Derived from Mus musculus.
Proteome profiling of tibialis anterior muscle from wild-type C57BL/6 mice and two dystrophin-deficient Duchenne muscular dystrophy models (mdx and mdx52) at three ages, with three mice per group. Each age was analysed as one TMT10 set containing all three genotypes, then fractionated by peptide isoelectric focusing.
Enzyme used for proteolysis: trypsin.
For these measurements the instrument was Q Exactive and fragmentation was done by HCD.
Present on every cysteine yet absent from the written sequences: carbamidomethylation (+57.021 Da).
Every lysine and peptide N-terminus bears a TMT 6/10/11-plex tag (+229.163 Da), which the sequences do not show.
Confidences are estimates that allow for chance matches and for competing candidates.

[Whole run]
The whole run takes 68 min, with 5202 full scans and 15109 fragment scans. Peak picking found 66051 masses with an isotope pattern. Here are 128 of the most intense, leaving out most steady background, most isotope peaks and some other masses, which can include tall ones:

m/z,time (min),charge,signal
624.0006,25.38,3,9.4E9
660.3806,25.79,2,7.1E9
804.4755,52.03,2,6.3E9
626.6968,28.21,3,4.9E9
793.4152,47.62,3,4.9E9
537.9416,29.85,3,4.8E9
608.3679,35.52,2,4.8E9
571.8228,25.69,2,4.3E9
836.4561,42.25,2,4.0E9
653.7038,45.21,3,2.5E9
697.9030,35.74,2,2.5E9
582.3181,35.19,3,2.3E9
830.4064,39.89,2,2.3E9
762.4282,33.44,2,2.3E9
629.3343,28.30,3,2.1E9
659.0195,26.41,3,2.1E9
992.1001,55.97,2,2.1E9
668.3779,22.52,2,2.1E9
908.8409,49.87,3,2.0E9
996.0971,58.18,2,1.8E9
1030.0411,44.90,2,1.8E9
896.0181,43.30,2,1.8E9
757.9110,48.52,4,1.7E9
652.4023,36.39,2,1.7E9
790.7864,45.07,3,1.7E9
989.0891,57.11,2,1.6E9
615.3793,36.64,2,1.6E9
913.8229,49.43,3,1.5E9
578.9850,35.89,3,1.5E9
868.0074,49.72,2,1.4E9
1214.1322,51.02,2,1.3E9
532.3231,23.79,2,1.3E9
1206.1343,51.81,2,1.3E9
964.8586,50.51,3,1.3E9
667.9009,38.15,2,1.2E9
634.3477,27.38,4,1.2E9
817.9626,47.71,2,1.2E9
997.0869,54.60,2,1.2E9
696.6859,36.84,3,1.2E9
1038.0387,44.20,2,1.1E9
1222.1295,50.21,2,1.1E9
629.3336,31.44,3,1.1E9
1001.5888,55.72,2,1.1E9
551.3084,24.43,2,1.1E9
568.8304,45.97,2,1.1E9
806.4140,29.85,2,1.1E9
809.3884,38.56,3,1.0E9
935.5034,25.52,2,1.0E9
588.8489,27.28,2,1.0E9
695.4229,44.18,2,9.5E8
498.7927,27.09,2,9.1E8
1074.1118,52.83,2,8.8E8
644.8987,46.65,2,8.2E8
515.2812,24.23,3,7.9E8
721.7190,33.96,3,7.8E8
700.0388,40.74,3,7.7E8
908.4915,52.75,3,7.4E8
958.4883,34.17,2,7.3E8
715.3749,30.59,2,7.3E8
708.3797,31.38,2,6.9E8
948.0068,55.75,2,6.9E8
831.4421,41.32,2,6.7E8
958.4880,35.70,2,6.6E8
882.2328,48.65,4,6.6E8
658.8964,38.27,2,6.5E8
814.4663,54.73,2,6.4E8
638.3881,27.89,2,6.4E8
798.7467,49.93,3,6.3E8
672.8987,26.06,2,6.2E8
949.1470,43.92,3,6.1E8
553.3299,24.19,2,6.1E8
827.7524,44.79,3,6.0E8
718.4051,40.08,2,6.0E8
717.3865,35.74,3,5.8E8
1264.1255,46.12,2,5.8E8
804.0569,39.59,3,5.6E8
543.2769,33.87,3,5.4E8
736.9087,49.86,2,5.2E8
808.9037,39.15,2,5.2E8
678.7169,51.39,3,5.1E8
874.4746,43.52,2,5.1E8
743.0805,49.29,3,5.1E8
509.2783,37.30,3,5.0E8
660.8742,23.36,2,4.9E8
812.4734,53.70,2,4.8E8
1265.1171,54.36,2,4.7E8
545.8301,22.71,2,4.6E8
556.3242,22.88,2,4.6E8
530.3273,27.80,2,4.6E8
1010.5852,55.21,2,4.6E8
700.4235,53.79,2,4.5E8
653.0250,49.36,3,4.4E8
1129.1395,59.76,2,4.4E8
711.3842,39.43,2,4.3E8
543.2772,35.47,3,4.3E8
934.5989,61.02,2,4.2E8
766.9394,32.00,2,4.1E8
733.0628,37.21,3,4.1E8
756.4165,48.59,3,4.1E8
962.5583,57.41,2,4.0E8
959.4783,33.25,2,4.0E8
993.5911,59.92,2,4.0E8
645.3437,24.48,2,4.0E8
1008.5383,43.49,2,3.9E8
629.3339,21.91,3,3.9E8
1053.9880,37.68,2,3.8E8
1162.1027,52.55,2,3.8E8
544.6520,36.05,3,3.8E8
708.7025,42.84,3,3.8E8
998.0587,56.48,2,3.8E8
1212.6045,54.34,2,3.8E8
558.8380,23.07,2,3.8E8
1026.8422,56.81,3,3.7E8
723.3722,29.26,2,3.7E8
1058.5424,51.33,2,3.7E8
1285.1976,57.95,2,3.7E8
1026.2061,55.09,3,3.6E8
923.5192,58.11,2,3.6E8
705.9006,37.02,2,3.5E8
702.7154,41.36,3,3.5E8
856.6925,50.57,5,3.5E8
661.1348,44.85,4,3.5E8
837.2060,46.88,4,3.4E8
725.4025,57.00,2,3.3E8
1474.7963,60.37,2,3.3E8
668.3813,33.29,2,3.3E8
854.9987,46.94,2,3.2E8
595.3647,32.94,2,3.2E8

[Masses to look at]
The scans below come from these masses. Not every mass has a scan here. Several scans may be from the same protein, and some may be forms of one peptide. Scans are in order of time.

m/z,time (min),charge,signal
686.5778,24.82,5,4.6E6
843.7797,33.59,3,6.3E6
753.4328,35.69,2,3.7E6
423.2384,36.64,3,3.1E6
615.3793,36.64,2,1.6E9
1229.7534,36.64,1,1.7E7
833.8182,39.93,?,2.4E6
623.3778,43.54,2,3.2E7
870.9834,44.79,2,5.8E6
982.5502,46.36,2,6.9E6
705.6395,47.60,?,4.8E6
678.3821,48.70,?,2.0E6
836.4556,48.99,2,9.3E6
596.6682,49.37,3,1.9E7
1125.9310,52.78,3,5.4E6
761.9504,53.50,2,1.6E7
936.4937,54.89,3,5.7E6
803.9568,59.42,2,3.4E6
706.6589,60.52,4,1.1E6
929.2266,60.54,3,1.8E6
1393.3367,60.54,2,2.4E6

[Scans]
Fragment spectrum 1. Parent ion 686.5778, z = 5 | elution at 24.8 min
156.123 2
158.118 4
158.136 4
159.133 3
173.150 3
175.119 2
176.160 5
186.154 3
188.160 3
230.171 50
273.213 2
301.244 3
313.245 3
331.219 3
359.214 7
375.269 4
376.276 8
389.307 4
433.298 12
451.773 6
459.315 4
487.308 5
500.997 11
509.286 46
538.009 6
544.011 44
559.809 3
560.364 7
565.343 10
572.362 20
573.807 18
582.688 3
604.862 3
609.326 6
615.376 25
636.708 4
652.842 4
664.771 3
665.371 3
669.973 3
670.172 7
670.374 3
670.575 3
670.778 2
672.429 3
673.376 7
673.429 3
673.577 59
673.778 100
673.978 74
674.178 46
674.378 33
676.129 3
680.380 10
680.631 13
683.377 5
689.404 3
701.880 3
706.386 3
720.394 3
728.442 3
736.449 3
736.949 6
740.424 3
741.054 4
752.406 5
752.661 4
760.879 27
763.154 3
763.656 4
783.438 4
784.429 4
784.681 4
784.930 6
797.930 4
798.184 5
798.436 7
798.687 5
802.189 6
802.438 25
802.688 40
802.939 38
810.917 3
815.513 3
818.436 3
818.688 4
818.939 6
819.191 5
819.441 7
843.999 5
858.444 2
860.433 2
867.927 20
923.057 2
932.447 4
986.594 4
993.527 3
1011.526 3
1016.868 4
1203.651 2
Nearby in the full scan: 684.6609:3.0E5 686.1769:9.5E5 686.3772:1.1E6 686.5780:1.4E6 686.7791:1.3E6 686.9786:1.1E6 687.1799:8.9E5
Candidates, best first:
* EGKEDEASTDVDEKPKETM(+15.99)K with an M+1 precursor [95%]
Source protein: Monocarboxylate transporter 1 (Slc16a1, P53986)
Peak assignments: {"tag ion": 230.17, "a1": 331.22, "b1": 359.21, "y1": 376.28, "b4++": 451.77, "y2-CH4SO": 459.32, "b5++": 509.29, "y3-CH4SO": 560.36, "y8+++": 565.34, "b6++": 573.81, "b7++": 609.33, "y10+++": 636.71, "b8++": 652.84, "parent-CH4SO^5": 673.58, "parent-CH4SO^5 iso1": 673.78, "parent-CH4SO^5 iso2": 673.98, "parent-CH4SO^5 iso3": 674.18, "y4-CH4SO": 689.40, "b14+++": 741.05, "b10++": 760.88, "b12++": 867.93, "b13++": 932.45}

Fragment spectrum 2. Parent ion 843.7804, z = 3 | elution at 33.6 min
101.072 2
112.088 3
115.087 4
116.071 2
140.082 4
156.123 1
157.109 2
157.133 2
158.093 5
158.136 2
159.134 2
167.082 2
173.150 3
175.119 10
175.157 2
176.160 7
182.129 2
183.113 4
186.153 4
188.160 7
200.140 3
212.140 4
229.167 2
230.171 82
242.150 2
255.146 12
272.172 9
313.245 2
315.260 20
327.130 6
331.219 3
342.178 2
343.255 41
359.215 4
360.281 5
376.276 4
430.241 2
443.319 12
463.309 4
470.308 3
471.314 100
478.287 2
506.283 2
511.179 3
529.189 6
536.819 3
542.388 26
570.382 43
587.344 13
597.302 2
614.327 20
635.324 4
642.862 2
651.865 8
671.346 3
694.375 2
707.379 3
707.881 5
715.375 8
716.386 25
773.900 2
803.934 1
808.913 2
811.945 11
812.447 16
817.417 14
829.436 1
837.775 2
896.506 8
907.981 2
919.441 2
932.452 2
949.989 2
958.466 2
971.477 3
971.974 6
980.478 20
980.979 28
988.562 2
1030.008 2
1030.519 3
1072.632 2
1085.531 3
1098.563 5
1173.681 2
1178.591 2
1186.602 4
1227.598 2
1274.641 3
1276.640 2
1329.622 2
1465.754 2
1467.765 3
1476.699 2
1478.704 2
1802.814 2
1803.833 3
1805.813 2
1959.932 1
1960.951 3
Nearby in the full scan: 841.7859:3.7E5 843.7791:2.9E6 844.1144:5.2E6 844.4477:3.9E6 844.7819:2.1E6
Candidates, best first:
* LQVPGGDSDEETKTPSASPR [99%]
Source protein: Obscurin (Obscn, A2AAJ9)
Peak assignments: {"Imm-Q": 101.07, "Imm-R-NH3": 112.09, "y1-H2O": 157.11, "y1-NH3": 158.09, "y1": 175.12, "tag ion": 230.17, "y2-NH3": 255.15, "y2": 272.17, "a1": 315.26, "int PGGD": 327.13, "y3-NH3": 342.18, "b1": 343.26, "y4": 430.24, "a2": 443.32, "b2": 471.31, "int PGGDSD": 529.19, "y8++": 536.82, "a3": 542.39, "b3": 570.38, "y9++": 587.34, "y6-NH3": 597.30, "y6": 614.33, "y10-H2O++": 642.86, "y10++": 651.87, "y11-H2O++": 707.38, "y11-H2O++ iso1": 707.88, "y7": 715.38, "y11++": 716.39, "y12++": 773.90, "y13++": 817.42, "parent-H2O+++": 837.78, "b7": 896.51, "b13++": 907.98, "b14-NH3++": 949.99, "y17-H2O++": 971.48, "y17-NH3++": 971.97, "y17++": 980.48, "y17++ iso1": 980.98, "y18++": 1030.01, "y18++ iso1": 1030.52, "y8": 1072.63, "y19-NH3++": 1085.53, "b9": 1098.56, "y9": 1173.68, "b10": 1227.60, "y17": 1959.93, "y17 iso1": 1960.95}

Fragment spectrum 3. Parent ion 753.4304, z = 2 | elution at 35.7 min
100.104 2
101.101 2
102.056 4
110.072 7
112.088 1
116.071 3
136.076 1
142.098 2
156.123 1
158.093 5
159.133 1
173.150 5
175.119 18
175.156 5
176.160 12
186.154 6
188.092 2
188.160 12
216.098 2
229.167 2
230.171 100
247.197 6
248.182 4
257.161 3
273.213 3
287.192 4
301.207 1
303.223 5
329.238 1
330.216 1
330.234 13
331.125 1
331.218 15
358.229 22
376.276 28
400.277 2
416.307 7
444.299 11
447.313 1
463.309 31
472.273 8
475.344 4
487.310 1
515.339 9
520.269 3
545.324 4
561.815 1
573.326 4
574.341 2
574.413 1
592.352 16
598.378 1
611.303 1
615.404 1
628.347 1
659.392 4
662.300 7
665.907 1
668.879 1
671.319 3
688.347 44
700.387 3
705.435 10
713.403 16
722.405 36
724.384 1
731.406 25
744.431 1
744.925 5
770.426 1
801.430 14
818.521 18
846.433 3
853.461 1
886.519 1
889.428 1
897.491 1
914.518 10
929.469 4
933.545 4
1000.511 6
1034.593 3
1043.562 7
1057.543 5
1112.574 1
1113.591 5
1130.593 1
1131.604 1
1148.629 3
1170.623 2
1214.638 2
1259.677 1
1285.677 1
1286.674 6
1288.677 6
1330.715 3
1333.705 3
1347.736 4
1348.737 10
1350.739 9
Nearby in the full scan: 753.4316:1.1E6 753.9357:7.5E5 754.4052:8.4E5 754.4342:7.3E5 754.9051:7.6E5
Candidates, best first:
* QNTDLLESK [90%]
Source protein: Myosin XVIIIb (Myo18b, E9PV66)
Peak assignments: {"Imm-E": 102.06, "tag ion": 230.17, "a1": 330.23, "int NTD": 331.13, "b1": 358.23, "y1": 376.28, "y2": 463.31, "b2": 472.27, "a3": 545.32, "b3": 573.33, "y3-H2O": 574.34, "y3": 592.35, "b4-NH3": 671.32, "b4": 688.35, "y4": 705.44, "parent-H2O++": 744.43, "parent-NH3++": 744.93, "b5": 801.43, "y5": 818.52, "a6": 886.52, "b6-NH3": 897.49, "b6": 914.52, "y6": 933.55, "y7": 1034.59, "b7": 1043.56, "b8-H2O": 1112.57, "b8": 1130.59, "y8-NH3": 1131.60, "y8": 1148.63}

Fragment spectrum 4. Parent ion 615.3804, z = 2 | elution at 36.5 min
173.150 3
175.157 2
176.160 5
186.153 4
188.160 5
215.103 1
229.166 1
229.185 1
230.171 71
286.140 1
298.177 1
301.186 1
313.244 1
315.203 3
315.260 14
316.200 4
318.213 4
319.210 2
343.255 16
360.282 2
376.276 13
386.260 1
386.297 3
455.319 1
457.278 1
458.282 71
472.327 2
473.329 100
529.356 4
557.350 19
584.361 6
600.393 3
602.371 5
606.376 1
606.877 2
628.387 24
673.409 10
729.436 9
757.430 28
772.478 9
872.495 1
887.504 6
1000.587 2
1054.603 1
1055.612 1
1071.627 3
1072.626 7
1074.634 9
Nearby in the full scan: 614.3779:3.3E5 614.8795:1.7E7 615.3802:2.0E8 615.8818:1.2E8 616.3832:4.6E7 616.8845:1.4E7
Candidates, best first:
* LDVAEPK [99%]
Source protein: Obscurin (Obscn, A2AAJ9)
Peak assignments: {"int DV": 215.10, "tag ion": 230.17, "int DVA": 286.14, "a1": 315.26, "b1": 343.26, "y1": 376.28, "y2-H2O": 455.32, "b2": 458.28, "y2": 473.33, "a3": 529.36, "b3": 557.35, "y3-H2O": 584.36, "a4": 600.39, "y3": 602.37, "parent-H2O++": 606.38, "parent-H2O++ iso1": 606.88, "b4": 628.39, "y4": 673.41, "a5": 729.44, "b5": 757.43, "y5": 772.48, "y6": 887.50}

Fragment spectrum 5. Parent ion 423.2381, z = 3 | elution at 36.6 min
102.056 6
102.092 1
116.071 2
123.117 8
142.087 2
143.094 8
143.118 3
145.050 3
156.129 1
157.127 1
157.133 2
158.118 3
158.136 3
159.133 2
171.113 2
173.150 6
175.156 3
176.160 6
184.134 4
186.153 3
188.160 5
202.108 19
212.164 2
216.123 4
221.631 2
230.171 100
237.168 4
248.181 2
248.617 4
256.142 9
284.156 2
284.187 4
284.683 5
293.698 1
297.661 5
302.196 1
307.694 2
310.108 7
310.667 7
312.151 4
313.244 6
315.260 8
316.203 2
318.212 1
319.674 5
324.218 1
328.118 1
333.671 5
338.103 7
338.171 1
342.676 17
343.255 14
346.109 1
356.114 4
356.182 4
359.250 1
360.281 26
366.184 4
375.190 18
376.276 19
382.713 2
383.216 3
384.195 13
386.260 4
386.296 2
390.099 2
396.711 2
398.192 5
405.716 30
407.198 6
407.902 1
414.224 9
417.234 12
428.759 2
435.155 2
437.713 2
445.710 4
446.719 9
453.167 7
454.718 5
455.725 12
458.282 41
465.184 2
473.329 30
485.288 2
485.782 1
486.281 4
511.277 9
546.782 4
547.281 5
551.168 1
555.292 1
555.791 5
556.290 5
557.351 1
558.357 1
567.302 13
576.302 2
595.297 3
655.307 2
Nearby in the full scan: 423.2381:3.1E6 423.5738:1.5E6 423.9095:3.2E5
Candidates, best first: not identified

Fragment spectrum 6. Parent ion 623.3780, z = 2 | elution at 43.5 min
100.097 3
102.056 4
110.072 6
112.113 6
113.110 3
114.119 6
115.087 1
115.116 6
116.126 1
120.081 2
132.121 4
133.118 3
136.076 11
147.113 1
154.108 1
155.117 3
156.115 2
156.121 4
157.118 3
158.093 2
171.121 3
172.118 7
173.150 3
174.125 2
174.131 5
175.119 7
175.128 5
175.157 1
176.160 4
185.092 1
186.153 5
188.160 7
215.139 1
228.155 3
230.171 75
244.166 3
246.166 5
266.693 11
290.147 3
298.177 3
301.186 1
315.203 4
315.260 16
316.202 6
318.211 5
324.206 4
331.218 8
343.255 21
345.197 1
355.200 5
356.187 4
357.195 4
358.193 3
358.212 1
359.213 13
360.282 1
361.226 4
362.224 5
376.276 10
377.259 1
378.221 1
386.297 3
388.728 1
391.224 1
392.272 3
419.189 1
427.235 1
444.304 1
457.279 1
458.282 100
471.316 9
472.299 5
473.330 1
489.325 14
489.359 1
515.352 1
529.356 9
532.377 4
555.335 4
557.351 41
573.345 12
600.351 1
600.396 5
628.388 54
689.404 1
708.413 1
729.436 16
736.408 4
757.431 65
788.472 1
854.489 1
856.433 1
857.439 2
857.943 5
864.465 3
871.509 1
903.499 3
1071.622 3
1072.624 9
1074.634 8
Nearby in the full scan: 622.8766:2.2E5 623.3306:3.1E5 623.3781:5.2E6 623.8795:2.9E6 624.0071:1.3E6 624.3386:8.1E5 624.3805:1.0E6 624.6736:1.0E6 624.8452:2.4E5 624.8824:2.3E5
Compared with scan 4, this peptide measures about 16.00 Da heavier. Recurring here: that scan's b1, b2, b3, b4, b5 and y1. Moved by the same mass: scan 4's y2 to 489.33, y4 to 689.40, y5 to 788.47, y6 to 903.50.
Candidates, best first:
* LDVAEP(+15.99)K [90%]
Source protein: Obscurin (Obscn, A2AAJ9)
Peak assignments: {"Imm-E": 102.06, "tag ion": 230.17, "a1": 315.26, "b1": 343.26, "y1": 376.28, "b2": 458.28, "y2-H2O": 471.32, "y2-NH3": 472.30, "y2": 489.33, "a3": 529.36, "b3": 557.35, "y3-H2O": 600.35, "a4": 600.40, "b4": 628.39, "y4": 689.40, "a5": 729.44, "b5": 757.43, "y5": 788.47, "y6": 903.50}

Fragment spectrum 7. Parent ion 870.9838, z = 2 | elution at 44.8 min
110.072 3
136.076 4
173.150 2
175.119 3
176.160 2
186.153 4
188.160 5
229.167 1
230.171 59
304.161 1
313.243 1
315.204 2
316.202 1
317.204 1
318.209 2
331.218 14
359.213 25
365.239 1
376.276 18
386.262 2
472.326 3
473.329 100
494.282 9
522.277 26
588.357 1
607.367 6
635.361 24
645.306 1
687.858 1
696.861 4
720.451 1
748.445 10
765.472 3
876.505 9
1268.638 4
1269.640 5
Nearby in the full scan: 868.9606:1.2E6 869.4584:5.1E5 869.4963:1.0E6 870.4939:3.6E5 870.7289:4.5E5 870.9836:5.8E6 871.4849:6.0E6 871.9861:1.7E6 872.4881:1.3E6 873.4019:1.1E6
Candidates, best first:
* EYLLQYNDPK [99%]
Source protein: NADH dehydrogenase [ubiquinone] 1 beta subcomplex subunit 4 (Ndufb4, Q9CQC7)
Peak assignments: {"Imm-Y": 136.08, "tag ion": 230.17, "a1": 331.22, "b1": 359.21, "y1": 376.28, "y2": 473.33, "a2": 494.28, "b2": 522.28, "y3": 588.36, "a3": 607.37, "b3": 635.36, "a4": 720.45, "b4": 748.45, "b5": 876.51, "b8": 1268.64, "b8 iso1": 1269.64}

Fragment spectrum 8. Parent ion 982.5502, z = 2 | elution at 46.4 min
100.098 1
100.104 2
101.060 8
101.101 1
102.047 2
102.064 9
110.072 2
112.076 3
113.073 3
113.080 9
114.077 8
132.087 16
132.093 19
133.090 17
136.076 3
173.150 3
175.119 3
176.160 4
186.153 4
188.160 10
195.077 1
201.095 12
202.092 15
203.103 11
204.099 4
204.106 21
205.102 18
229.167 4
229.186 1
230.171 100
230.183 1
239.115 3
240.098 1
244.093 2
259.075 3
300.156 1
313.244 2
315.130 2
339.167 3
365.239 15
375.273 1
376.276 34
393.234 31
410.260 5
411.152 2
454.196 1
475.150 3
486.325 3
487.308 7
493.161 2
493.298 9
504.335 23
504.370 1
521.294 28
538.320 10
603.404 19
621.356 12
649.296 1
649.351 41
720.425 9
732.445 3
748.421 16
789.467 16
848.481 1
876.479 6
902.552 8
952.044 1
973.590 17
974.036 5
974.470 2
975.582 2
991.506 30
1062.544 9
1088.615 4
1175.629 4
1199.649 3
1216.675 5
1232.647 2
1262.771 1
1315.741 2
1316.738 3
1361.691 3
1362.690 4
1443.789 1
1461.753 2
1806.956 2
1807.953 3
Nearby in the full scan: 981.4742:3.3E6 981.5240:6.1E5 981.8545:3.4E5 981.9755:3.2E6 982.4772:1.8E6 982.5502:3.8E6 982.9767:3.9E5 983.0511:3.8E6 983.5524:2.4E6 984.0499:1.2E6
Candidates, best first:
* YQQVQDALGEVQK [99%]
Source protein: Myosin XVIIIb (Myo18b, E9PV66)
Peak assignments: {"Imm-Y": 136.08, "tag ion": 230.17, "int QD": 244.09, "int DAL": 300.16, "int QDA": 315.13, "a1": 365.24, "y1": 376.28, "b1": 393.23, "y2-H2O": 486.33, "y2-NH3": 487.31, "a2": 493.30, "y2": 504.34, "b2": 521.29, "y3": 603.40, "a3": 621.36, "b3": 649.35, "a4": 720.43, "y4": 732.45, "b4": 748.42, "y5": 789.47, "a5": 848.48, "b5": 876.48, "y6": 902.55, "y7": 973.59, "parent-NH3++": 974.04, "b6": 991.51, "b7": 1062.54, "y8": 1088.62, "b8": 1175.63, "y9-NH3": 1199.65, "y9": 1216.68, "b9": 1232.65, "y10": 1315.74, "y10 iso1": 1316.74, "b10": 1361.69, "b10 iso1": 1362.69}

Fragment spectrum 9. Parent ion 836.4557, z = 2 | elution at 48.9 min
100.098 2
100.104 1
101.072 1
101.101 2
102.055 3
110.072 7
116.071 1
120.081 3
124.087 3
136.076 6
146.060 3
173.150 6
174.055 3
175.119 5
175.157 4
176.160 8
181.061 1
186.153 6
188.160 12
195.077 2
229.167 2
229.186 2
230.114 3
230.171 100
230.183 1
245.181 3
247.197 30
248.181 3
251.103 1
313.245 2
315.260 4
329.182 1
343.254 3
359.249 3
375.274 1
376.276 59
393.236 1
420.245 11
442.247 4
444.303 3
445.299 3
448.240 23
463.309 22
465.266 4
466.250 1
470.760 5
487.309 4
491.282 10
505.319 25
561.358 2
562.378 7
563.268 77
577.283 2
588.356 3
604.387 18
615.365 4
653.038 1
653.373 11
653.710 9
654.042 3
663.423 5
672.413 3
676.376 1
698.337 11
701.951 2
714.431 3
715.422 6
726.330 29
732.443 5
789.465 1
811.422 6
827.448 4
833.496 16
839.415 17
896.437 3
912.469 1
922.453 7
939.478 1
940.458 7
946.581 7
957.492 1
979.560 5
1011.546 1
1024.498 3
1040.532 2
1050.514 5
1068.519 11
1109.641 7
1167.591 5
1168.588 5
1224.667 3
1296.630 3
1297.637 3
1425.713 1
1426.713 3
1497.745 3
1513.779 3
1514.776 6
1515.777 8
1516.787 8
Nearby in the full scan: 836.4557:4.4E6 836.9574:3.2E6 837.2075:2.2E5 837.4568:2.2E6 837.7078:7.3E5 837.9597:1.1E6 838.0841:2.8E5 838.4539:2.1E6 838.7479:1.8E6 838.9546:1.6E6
Candidates, best first:
* W(+31.99)DYLTQVEK [90%]
Source protein: Calcyclin-binding protein (Cacybp, Q9CXW3)
Peak assignments: {"Imm-Q": 101.07, "Imm-E": 102.06, "Imm-Y": 136.08, "int TQ": 230.11, "tag ion": 230.17, "int TQV": 329.18, "y1-NH3": 359.25, "y1": 376.28, "a1": 420.25, "b1": 448.24, "y2-H2O": 487.31, "y2": 505.32, "b2": 563.27, "y3": 604.39, "a3": 698.34, "y4-H2O": 714.43, "y4-NH3": 715.42, "b3": 726.33, "y4": 732.44, "a4": 811.42, "parent-H2O++": 827.45, "y5": 833.50, "b4": 839.42, "a5": 912.47, "b5-H2O": 922.45, "b5": 940.46, "y6": 946.58, "a6": 1040.53, "b6-H2O": 1050.51, "b6": 1068.52, "y7": 1109.64, "b7": 1167.59, "b7 iso1": 1168.59, "y8": 1224.67, "b8": 1296.63, "b8 iso1": 1297.64}

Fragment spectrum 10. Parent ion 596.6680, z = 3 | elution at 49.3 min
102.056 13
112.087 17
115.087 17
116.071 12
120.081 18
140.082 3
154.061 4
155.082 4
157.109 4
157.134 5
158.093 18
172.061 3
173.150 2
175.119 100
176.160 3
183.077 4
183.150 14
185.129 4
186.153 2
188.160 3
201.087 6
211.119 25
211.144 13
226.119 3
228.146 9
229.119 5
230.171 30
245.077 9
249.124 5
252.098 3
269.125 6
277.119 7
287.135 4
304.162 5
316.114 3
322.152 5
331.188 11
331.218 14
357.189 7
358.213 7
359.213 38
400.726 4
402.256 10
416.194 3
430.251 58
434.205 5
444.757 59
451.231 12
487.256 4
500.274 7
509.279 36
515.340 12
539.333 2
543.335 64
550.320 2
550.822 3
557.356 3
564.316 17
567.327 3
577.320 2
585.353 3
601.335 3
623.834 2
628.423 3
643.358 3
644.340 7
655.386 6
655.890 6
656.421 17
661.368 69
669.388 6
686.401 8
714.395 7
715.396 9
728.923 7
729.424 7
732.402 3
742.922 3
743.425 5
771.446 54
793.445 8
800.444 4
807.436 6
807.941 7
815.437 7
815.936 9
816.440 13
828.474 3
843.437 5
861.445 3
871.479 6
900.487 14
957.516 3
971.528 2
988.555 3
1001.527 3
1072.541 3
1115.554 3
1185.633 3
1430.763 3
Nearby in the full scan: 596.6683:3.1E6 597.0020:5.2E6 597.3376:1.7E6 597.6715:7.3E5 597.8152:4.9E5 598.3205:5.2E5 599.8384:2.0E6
Candidates, best first:
* EALLDEARPLFER [99%]
Source protein: Deoxyhypusine hydroxylase (Dohh, Q99LN9)
Peak assignments: {"Imm-E": 102.06, "Imm-R-NH3": 112.09, "Imm-F": 120.08, "y1-H2O": 157.11, "int AL-CO": 157.13, "y1-NH3": 158.09, "y1": 175.12, "int EA-H2O": 183.08, "int PL-CO": 183.15, "int AL": 185.13, "int EA": 201.09, "int PL": 211.14, "y3++": 226.12, "int AR": 228.15, "int LD": 229.12, "tag ion": 230.17, "int DE": 245.08, "int FE-CO": 249.12, "int FE": 277.12, "y2-NH3": 287.14, "y2": 304.16, "int DEA": 316.11, "y5++": 331.19, "a1": 331.22, "int EAR": 357.19, "int PLF": 358.21, "b1": 359.21, "y6-NH3++": 400.73, "a2": 402.26, "b2": 430.25, "y3-NH3": 434.21, "y7++": 444.76, "y3": 451.23, "int PLFE": 487.26, "y8-H2O++": 500.27, "y8++": 509.28, "a3": 515.34, "b3": 543.34, "y4": 564.32, "a4": 628.42, "y5-H2O": 643.36, "y5-NH3": 644.34, "b4": 656.42, "y5": 661.37, "b10++": 669.39, "y12++": 715.40, "b11++": 742.92, "b11++ iso1": 743.43, "b5": 771.45, "y6-NH3": 800.44, "b12++": 807.44, "b12++ iso1": 807.94, "y7-NH3": 871.48, "b6": 900.49, "b7": 971.53, "y9-NH3": 1115.55}

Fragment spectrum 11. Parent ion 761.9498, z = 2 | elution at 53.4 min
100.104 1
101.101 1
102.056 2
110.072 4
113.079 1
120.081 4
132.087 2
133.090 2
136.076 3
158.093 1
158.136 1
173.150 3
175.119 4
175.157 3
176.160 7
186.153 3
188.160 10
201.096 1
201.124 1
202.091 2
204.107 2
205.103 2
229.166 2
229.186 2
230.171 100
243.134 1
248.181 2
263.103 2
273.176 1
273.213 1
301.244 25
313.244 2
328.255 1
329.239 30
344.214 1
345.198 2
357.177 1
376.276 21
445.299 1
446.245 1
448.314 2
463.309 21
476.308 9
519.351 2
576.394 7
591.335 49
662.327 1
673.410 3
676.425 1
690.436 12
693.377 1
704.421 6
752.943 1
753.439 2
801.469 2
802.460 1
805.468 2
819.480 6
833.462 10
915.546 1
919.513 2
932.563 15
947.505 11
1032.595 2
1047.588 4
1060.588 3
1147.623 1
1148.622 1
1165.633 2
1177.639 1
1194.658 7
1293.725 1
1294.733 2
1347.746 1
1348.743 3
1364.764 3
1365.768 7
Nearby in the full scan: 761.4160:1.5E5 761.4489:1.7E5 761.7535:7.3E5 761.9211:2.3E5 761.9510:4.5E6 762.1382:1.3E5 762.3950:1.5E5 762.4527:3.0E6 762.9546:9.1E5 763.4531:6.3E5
Candidates, best first:
* VFDLENLSK [99%]
Source protein: Aspartoacylase (Aspa, Q8R3P0)
Peak assignments: {"Imm-E": 102.06, "Imm-F": 120.08, "int LS": 201.12, "tag ion": 230.17, "int LE": 243.13, "int FD": 263.10, "a1": 301.24, "b1": 329.24, "int LEN": 357.18, "y1": 376.28, "y2-H2O": 445.30, "a2": 448.31, "y2": 463.31, "b2": 476.31, "y3": 576.39, "b3": 591.34, "y4-NH3": 673.41, "a4": 676.43, "y4": 690.44, "b4": 704.42, "parent-H2O++": 752.94, "parent-NH3++": 753.44, "y5-H2O": 801.47, "a5": 805.47, "y5": 819.48, "b5": 833.46, "a6": 919.51, "y6": 932.56, "b6": 947.51, "a7": 1032.60, "y7": 1047.59, "b7": 1060.59, "b8": 1147.62, "b8 iso1": 1148.62, "y8-NH3": 1177.64, "y8": 1194.66}

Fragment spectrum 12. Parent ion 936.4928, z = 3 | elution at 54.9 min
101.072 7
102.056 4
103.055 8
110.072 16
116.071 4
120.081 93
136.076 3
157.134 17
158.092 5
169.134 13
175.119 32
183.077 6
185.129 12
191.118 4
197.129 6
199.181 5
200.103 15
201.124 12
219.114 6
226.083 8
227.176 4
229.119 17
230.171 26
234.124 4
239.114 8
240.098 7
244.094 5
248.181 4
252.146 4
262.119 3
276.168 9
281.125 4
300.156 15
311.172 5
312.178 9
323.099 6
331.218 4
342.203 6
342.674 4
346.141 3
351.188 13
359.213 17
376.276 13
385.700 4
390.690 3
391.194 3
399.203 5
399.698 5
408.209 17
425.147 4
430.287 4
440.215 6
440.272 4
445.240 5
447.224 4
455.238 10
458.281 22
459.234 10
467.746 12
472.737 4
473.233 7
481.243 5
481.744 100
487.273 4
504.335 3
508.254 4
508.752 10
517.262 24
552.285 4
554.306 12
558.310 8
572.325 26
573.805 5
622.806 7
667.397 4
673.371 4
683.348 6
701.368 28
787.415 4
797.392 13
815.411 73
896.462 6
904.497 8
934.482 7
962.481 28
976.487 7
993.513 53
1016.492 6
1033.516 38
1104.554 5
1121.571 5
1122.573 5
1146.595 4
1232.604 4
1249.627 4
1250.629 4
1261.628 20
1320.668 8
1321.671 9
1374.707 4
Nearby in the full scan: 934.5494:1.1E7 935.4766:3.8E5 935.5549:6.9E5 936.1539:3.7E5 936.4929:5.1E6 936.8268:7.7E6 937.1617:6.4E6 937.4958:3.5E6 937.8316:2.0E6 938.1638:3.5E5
Candidates, best first:
* EVNENFAIDLIAQQPVNEVE(+14.02)HR [90%]
Source protein: NADH dehydrogenase [ubiquinone] iron-sulfur protein 6, mitochondrial (Ndufs6, P52503)
Peak assignments: {"Imm-Q": 101.07, "Imm-E": 102.06, "Imm-H": 110.07, "Imm-F": 120.08, "int AI-CO": 157.13, "y1-NH3": 158.09, "int PV-CO": 169.13, "y1": 175.12, "int AI": 185.13, "int PV": 197.13, "int LI-CO": 199.18, "int AQ": 200.10, "int ID-CO": 201.12, "y3-H2O++": 219.11, "int NE-H2O": 226.08, "int LI": 227.18, "int ID": 229.12, "tag ion": 230.17, "int NF-CO": 234.12, "int NE": 244.09, "int NF": 262.12, "int E(+14.02)H": 281.13, "int AID": 300.16, "int PVN": 311.17, "y2": 312.18, "a1": 331.22, "int IDL": 342.20, "b1": 359.21, "y6-NH3++": 390.69, "y6-NH3++ iso1": 391.19, "y6++": 399.20, "a2": 430.29, "y7-NH3++": 440.22, "b2-H2O": 440.27, "int FAID": 447.22, "y3": 455.24, "b2": 458.28, "y9-H2O++": 552.29, "y4": 554.31, "b3": 572.33, "a4": 673.37, "y5": 683.35, "b4": 701.37, "a5": 787.42, "y6": 797.39, "b5": 815.41, "y7": 896.46, "a6": 934.48, "b6": 962.48, "y8-NH3": 976.49, "y8": 993.51, "b7-NH3": 1016.49, "b7": 1033.52, "y9-NH3": 1104.55, "y9": 1121.57, "y9 iso1": 1122.57, "b8": 1146.60, "y10-NH3": 1232.60, "y10": 1249.63, "y10 iso1": 1250.63, "b9": 1261.63, "y11": 1320.67, "y11 iso1": 1321.67, "b10": 1374.71}

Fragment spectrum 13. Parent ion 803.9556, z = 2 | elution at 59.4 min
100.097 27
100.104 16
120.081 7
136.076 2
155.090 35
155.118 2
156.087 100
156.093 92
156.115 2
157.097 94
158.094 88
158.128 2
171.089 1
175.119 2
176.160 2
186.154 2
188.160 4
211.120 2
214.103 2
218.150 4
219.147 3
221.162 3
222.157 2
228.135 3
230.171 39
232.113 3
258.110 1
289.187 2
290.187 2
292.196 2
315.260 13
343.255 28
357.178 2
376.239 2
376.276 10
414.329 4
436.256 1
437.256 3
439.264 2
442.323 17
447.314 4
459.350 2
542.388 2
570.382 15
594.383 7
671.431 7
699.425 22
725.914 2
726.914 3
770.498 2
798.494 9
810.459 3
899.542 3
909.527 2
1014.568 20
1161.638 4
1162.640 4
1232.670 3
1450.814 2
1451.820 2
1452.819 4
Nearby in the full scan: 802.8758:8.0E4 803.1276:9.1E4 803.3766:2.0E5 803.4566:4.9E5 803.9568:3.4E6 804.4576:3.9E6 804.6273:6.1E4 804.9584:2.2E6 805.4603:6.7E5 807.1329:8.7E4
Candidates, best first: unknown

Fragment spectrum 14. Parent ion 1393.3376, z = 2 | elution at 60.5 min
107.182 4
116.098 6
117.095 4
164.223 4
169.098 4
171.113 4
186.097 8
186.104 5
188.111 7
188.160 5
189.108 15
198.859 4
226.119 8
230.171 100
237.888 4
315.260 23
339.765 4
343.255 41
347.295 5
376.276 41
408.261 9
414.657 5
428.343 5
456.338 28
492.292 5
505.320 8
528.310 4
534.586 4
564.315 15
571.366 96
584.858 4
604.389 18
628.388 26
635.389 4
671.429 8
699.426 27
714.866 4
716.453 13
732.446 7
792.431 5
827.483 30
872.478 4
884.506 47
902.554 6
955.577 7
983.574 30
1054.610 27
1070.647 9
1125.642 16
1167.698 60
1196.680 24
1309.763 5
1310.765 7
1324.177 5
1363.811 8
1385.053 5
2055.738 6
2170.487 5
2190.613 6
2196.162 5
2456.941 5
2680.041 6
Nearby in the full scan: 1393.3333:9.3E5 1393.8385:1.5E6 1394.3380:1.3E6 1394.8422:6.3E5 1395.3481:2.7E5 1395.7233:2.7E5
Candidates, best first:
* LLDGAQGVAAALLPVPPAGLQVEK [99%]
Source protein: Transforming, acidic coiled-coil containing protein 2 (Tacc2, E9Q8T1)
Peak assignments: {"int PA": 169.10, "int VA": 171.11, "int PAG": 226.12, "tag ion": 230.17, "a1": 315.26, "b1": 343.26, "y1": 376.28, "a2": 428.34, "b2": 456.34, "y2": 505.32, "int PPAGLQ": 564.32, "b3": 571.37, "y3": 604.39, "b4": 628.39, "a5": 671.43, "b5": 699.43, "y4": 732.45, "b6": 827.48, "b7": 884.51, "y6": 902.55, "y7-H2O": 955.58, "b8": 983.57, "b9": 1054.61, "y8": 1070.65, "b10": 1125.64, "y9": 1167.70, "b11": 1196.68, "b12": 1309.76, "b12 iso1": 1310.77, "y11": 1363.81}

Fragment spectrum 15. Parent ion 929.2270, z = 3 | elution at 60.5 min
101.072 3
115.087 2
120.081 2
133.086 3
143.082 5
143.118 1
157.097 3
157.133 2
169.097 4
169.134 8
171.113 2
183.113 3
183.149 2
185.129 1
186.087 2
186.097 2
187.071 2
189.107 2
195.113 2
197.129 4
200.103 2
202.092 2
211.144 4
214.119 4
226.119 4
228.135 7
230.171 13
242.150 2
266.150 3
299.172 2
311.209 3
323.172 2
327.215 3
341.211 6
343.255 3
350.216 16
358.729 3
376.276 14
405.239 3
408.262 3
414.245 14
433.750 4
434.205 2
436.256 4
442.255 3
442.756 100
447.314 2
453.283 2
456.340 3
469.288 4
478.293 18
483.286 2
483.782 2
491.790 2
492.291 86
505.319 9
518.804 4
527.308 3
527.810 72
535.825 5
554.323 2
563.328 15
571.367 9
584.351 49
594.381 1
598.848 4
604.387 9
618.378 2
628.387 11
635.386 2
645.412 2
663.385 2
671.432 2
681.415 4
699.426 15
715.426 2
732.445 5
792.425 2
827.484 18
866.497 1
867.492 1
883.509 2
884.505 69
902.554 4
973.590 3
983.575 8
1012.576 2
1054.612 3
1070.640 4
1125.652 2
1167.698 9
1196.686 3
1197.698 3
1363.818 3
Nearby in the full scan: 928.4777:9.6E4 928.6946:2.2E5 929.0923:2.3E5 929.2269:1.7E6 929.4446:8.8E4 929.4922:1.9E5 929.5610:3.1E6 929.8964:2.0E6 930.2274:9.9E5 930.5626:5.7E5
Same neutral mass as scan 14, in a different charge state and at about the same time. Recurring here: scan 14's y1, y2, y3, y4, y6, y8, y9 and y11.
Candidates, best first:
* LLDGAQGVAAALLPVPPAGLQVEK [99%]
Source protein: Transforming, acidic coiled-coil containing protein 2 (Tacc2, E9Q8T1)
Peak assignments: {"Imm-Q": 101.07, "int AAA": 214.12, "int PAG": 226.12, "int GVA": 228.14, "tag ion": 230.17, "int VAA": 242.15, "int PPA": 266.15, "int GLQ": 299.17, "int PPAG": 323.17, "b1": 343.26, "y1": 376.28, "int PPAGL": 436.26, "b2": 456.34, "y7-H2O++": 478.29, "y2": 505.32, "y8-NH3++": 527.31, "y8++": 535.83, "b3": 571.37, "y9++": 584.35, "y3": 604.39, "b4": 628.39, "a5": 671.43, "b5-H2O": 681.42, "b5": 699.43, "y4-NH3": 715.43, "y4": 732.45, "b6": 827.48, "b7-H2O": 866.50, "b7": 884.51, "y6": 902.55, "y7": 973.59, "b8": 983.58, "b9": 1054.61, "y8": 1070.64, "b10": 1125.65, "y9": 1167.70, "b11": 1196.69, "b11 iso1": 1197.70, "y11": 1363.82}

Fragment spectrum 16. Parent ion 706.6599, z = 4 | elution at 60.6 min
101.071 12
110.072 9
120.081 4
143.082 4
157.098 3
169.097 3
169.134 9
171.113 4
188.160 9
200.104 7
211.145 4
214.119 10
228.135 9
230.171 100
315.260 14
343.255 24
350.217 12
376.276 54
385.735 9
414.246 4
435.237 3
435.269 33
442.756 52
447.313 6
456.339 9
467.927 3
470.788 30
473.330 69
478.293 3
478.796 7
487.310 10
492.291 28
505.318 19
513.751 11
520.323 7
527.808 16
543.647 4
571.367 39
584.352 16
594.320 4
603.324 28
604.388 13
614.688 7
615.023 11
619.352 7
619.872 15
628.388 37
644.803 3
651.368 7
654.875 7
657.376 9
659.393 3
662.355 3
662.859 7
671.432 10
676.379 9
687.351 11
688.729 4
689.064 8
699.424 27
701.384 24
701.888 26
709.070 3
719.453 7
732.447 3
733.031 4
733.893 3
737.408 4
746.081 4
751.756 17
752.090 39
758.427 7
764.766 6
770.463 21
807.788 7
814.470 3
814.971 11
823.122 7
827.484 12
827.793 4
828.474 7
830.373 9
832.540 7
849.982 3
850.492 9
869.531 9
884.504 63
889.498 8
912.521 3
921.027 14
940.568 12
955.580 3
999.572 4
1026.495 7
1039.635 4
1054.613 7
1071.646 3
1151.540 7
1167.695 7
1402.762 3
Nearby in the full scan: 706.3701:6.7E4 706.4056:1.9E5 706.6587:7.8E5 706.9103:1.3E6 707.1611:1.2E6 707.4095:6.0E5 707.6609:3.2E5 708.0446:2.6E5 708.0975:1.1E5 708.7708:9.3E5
Candidates, best first: unknown

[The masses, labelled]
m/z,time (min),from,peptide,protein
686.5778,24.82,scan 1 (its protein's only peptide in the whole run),EGKEDEASTDVDEKPKETM(+15.99)K with an M+1 precursor,Slc16a1 (rests on one peptide)
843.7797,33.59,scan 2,LQVPGGDSDEETKTPSASPR,Obscn
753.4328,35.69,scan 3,QNTDLLESK,Myo18b
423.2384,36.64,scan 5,not assigned,-
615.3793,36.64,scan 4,LDVAEPK,Obscn
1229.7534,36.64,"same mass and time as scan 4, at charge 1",LDVAEPK,Obscn
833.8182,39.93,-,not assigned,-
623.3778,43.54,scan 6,LDVAEP(+15.99)K,Obscn
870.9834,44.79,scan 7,EYLLQYNDPK,Ndufb4
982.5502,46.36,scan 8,YQQVQDALGEVQK,Myo18b
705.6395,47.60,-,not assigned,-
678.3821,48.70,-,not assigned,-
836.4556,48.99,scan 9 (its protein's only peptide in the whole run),W(+31.99)DYLTQVEK,Cacybp (rests on one peptide)
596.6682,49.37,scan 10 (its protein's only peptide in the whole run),EALLDEARPLFER,Dohh (rests on one peptide)
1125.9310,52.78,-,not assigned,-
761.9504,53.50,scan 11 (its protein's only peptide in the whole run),VFDLENLSK,Aspa (rests on one peptide)
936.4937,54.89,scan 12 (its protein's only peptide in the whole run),EVNENFAIDLIAQQPVNEVE(+14.02)HR,Ndufs6 (rests on one peptide)
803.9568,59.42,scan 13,not assigned,-
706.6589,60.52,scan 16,not assigned,-
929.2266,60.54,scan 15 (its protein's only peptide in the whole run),LLDGAQGVAAALLPVPPAGLQVEK,Tacc2 (rests on one peptide)
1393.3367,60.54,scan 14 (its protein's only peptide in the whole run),LLDGAQGVAAALLPVPPAGLQVEK,Tacc2 (rests on one peptide)

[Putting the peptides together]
- Scans 2, 4 and 6: 2 peptides of Obscurin (Obscn, A2AAJ9). These scans cover residues 946-952 and 6505-6524 of its 8886 residues.
- Scans 3 and 8: 2 peptides of Myosin XVIIIb (Myo18b, E9PV66). These scans cover residues 1470-1478 and 1521-1533 of its 2605 residues.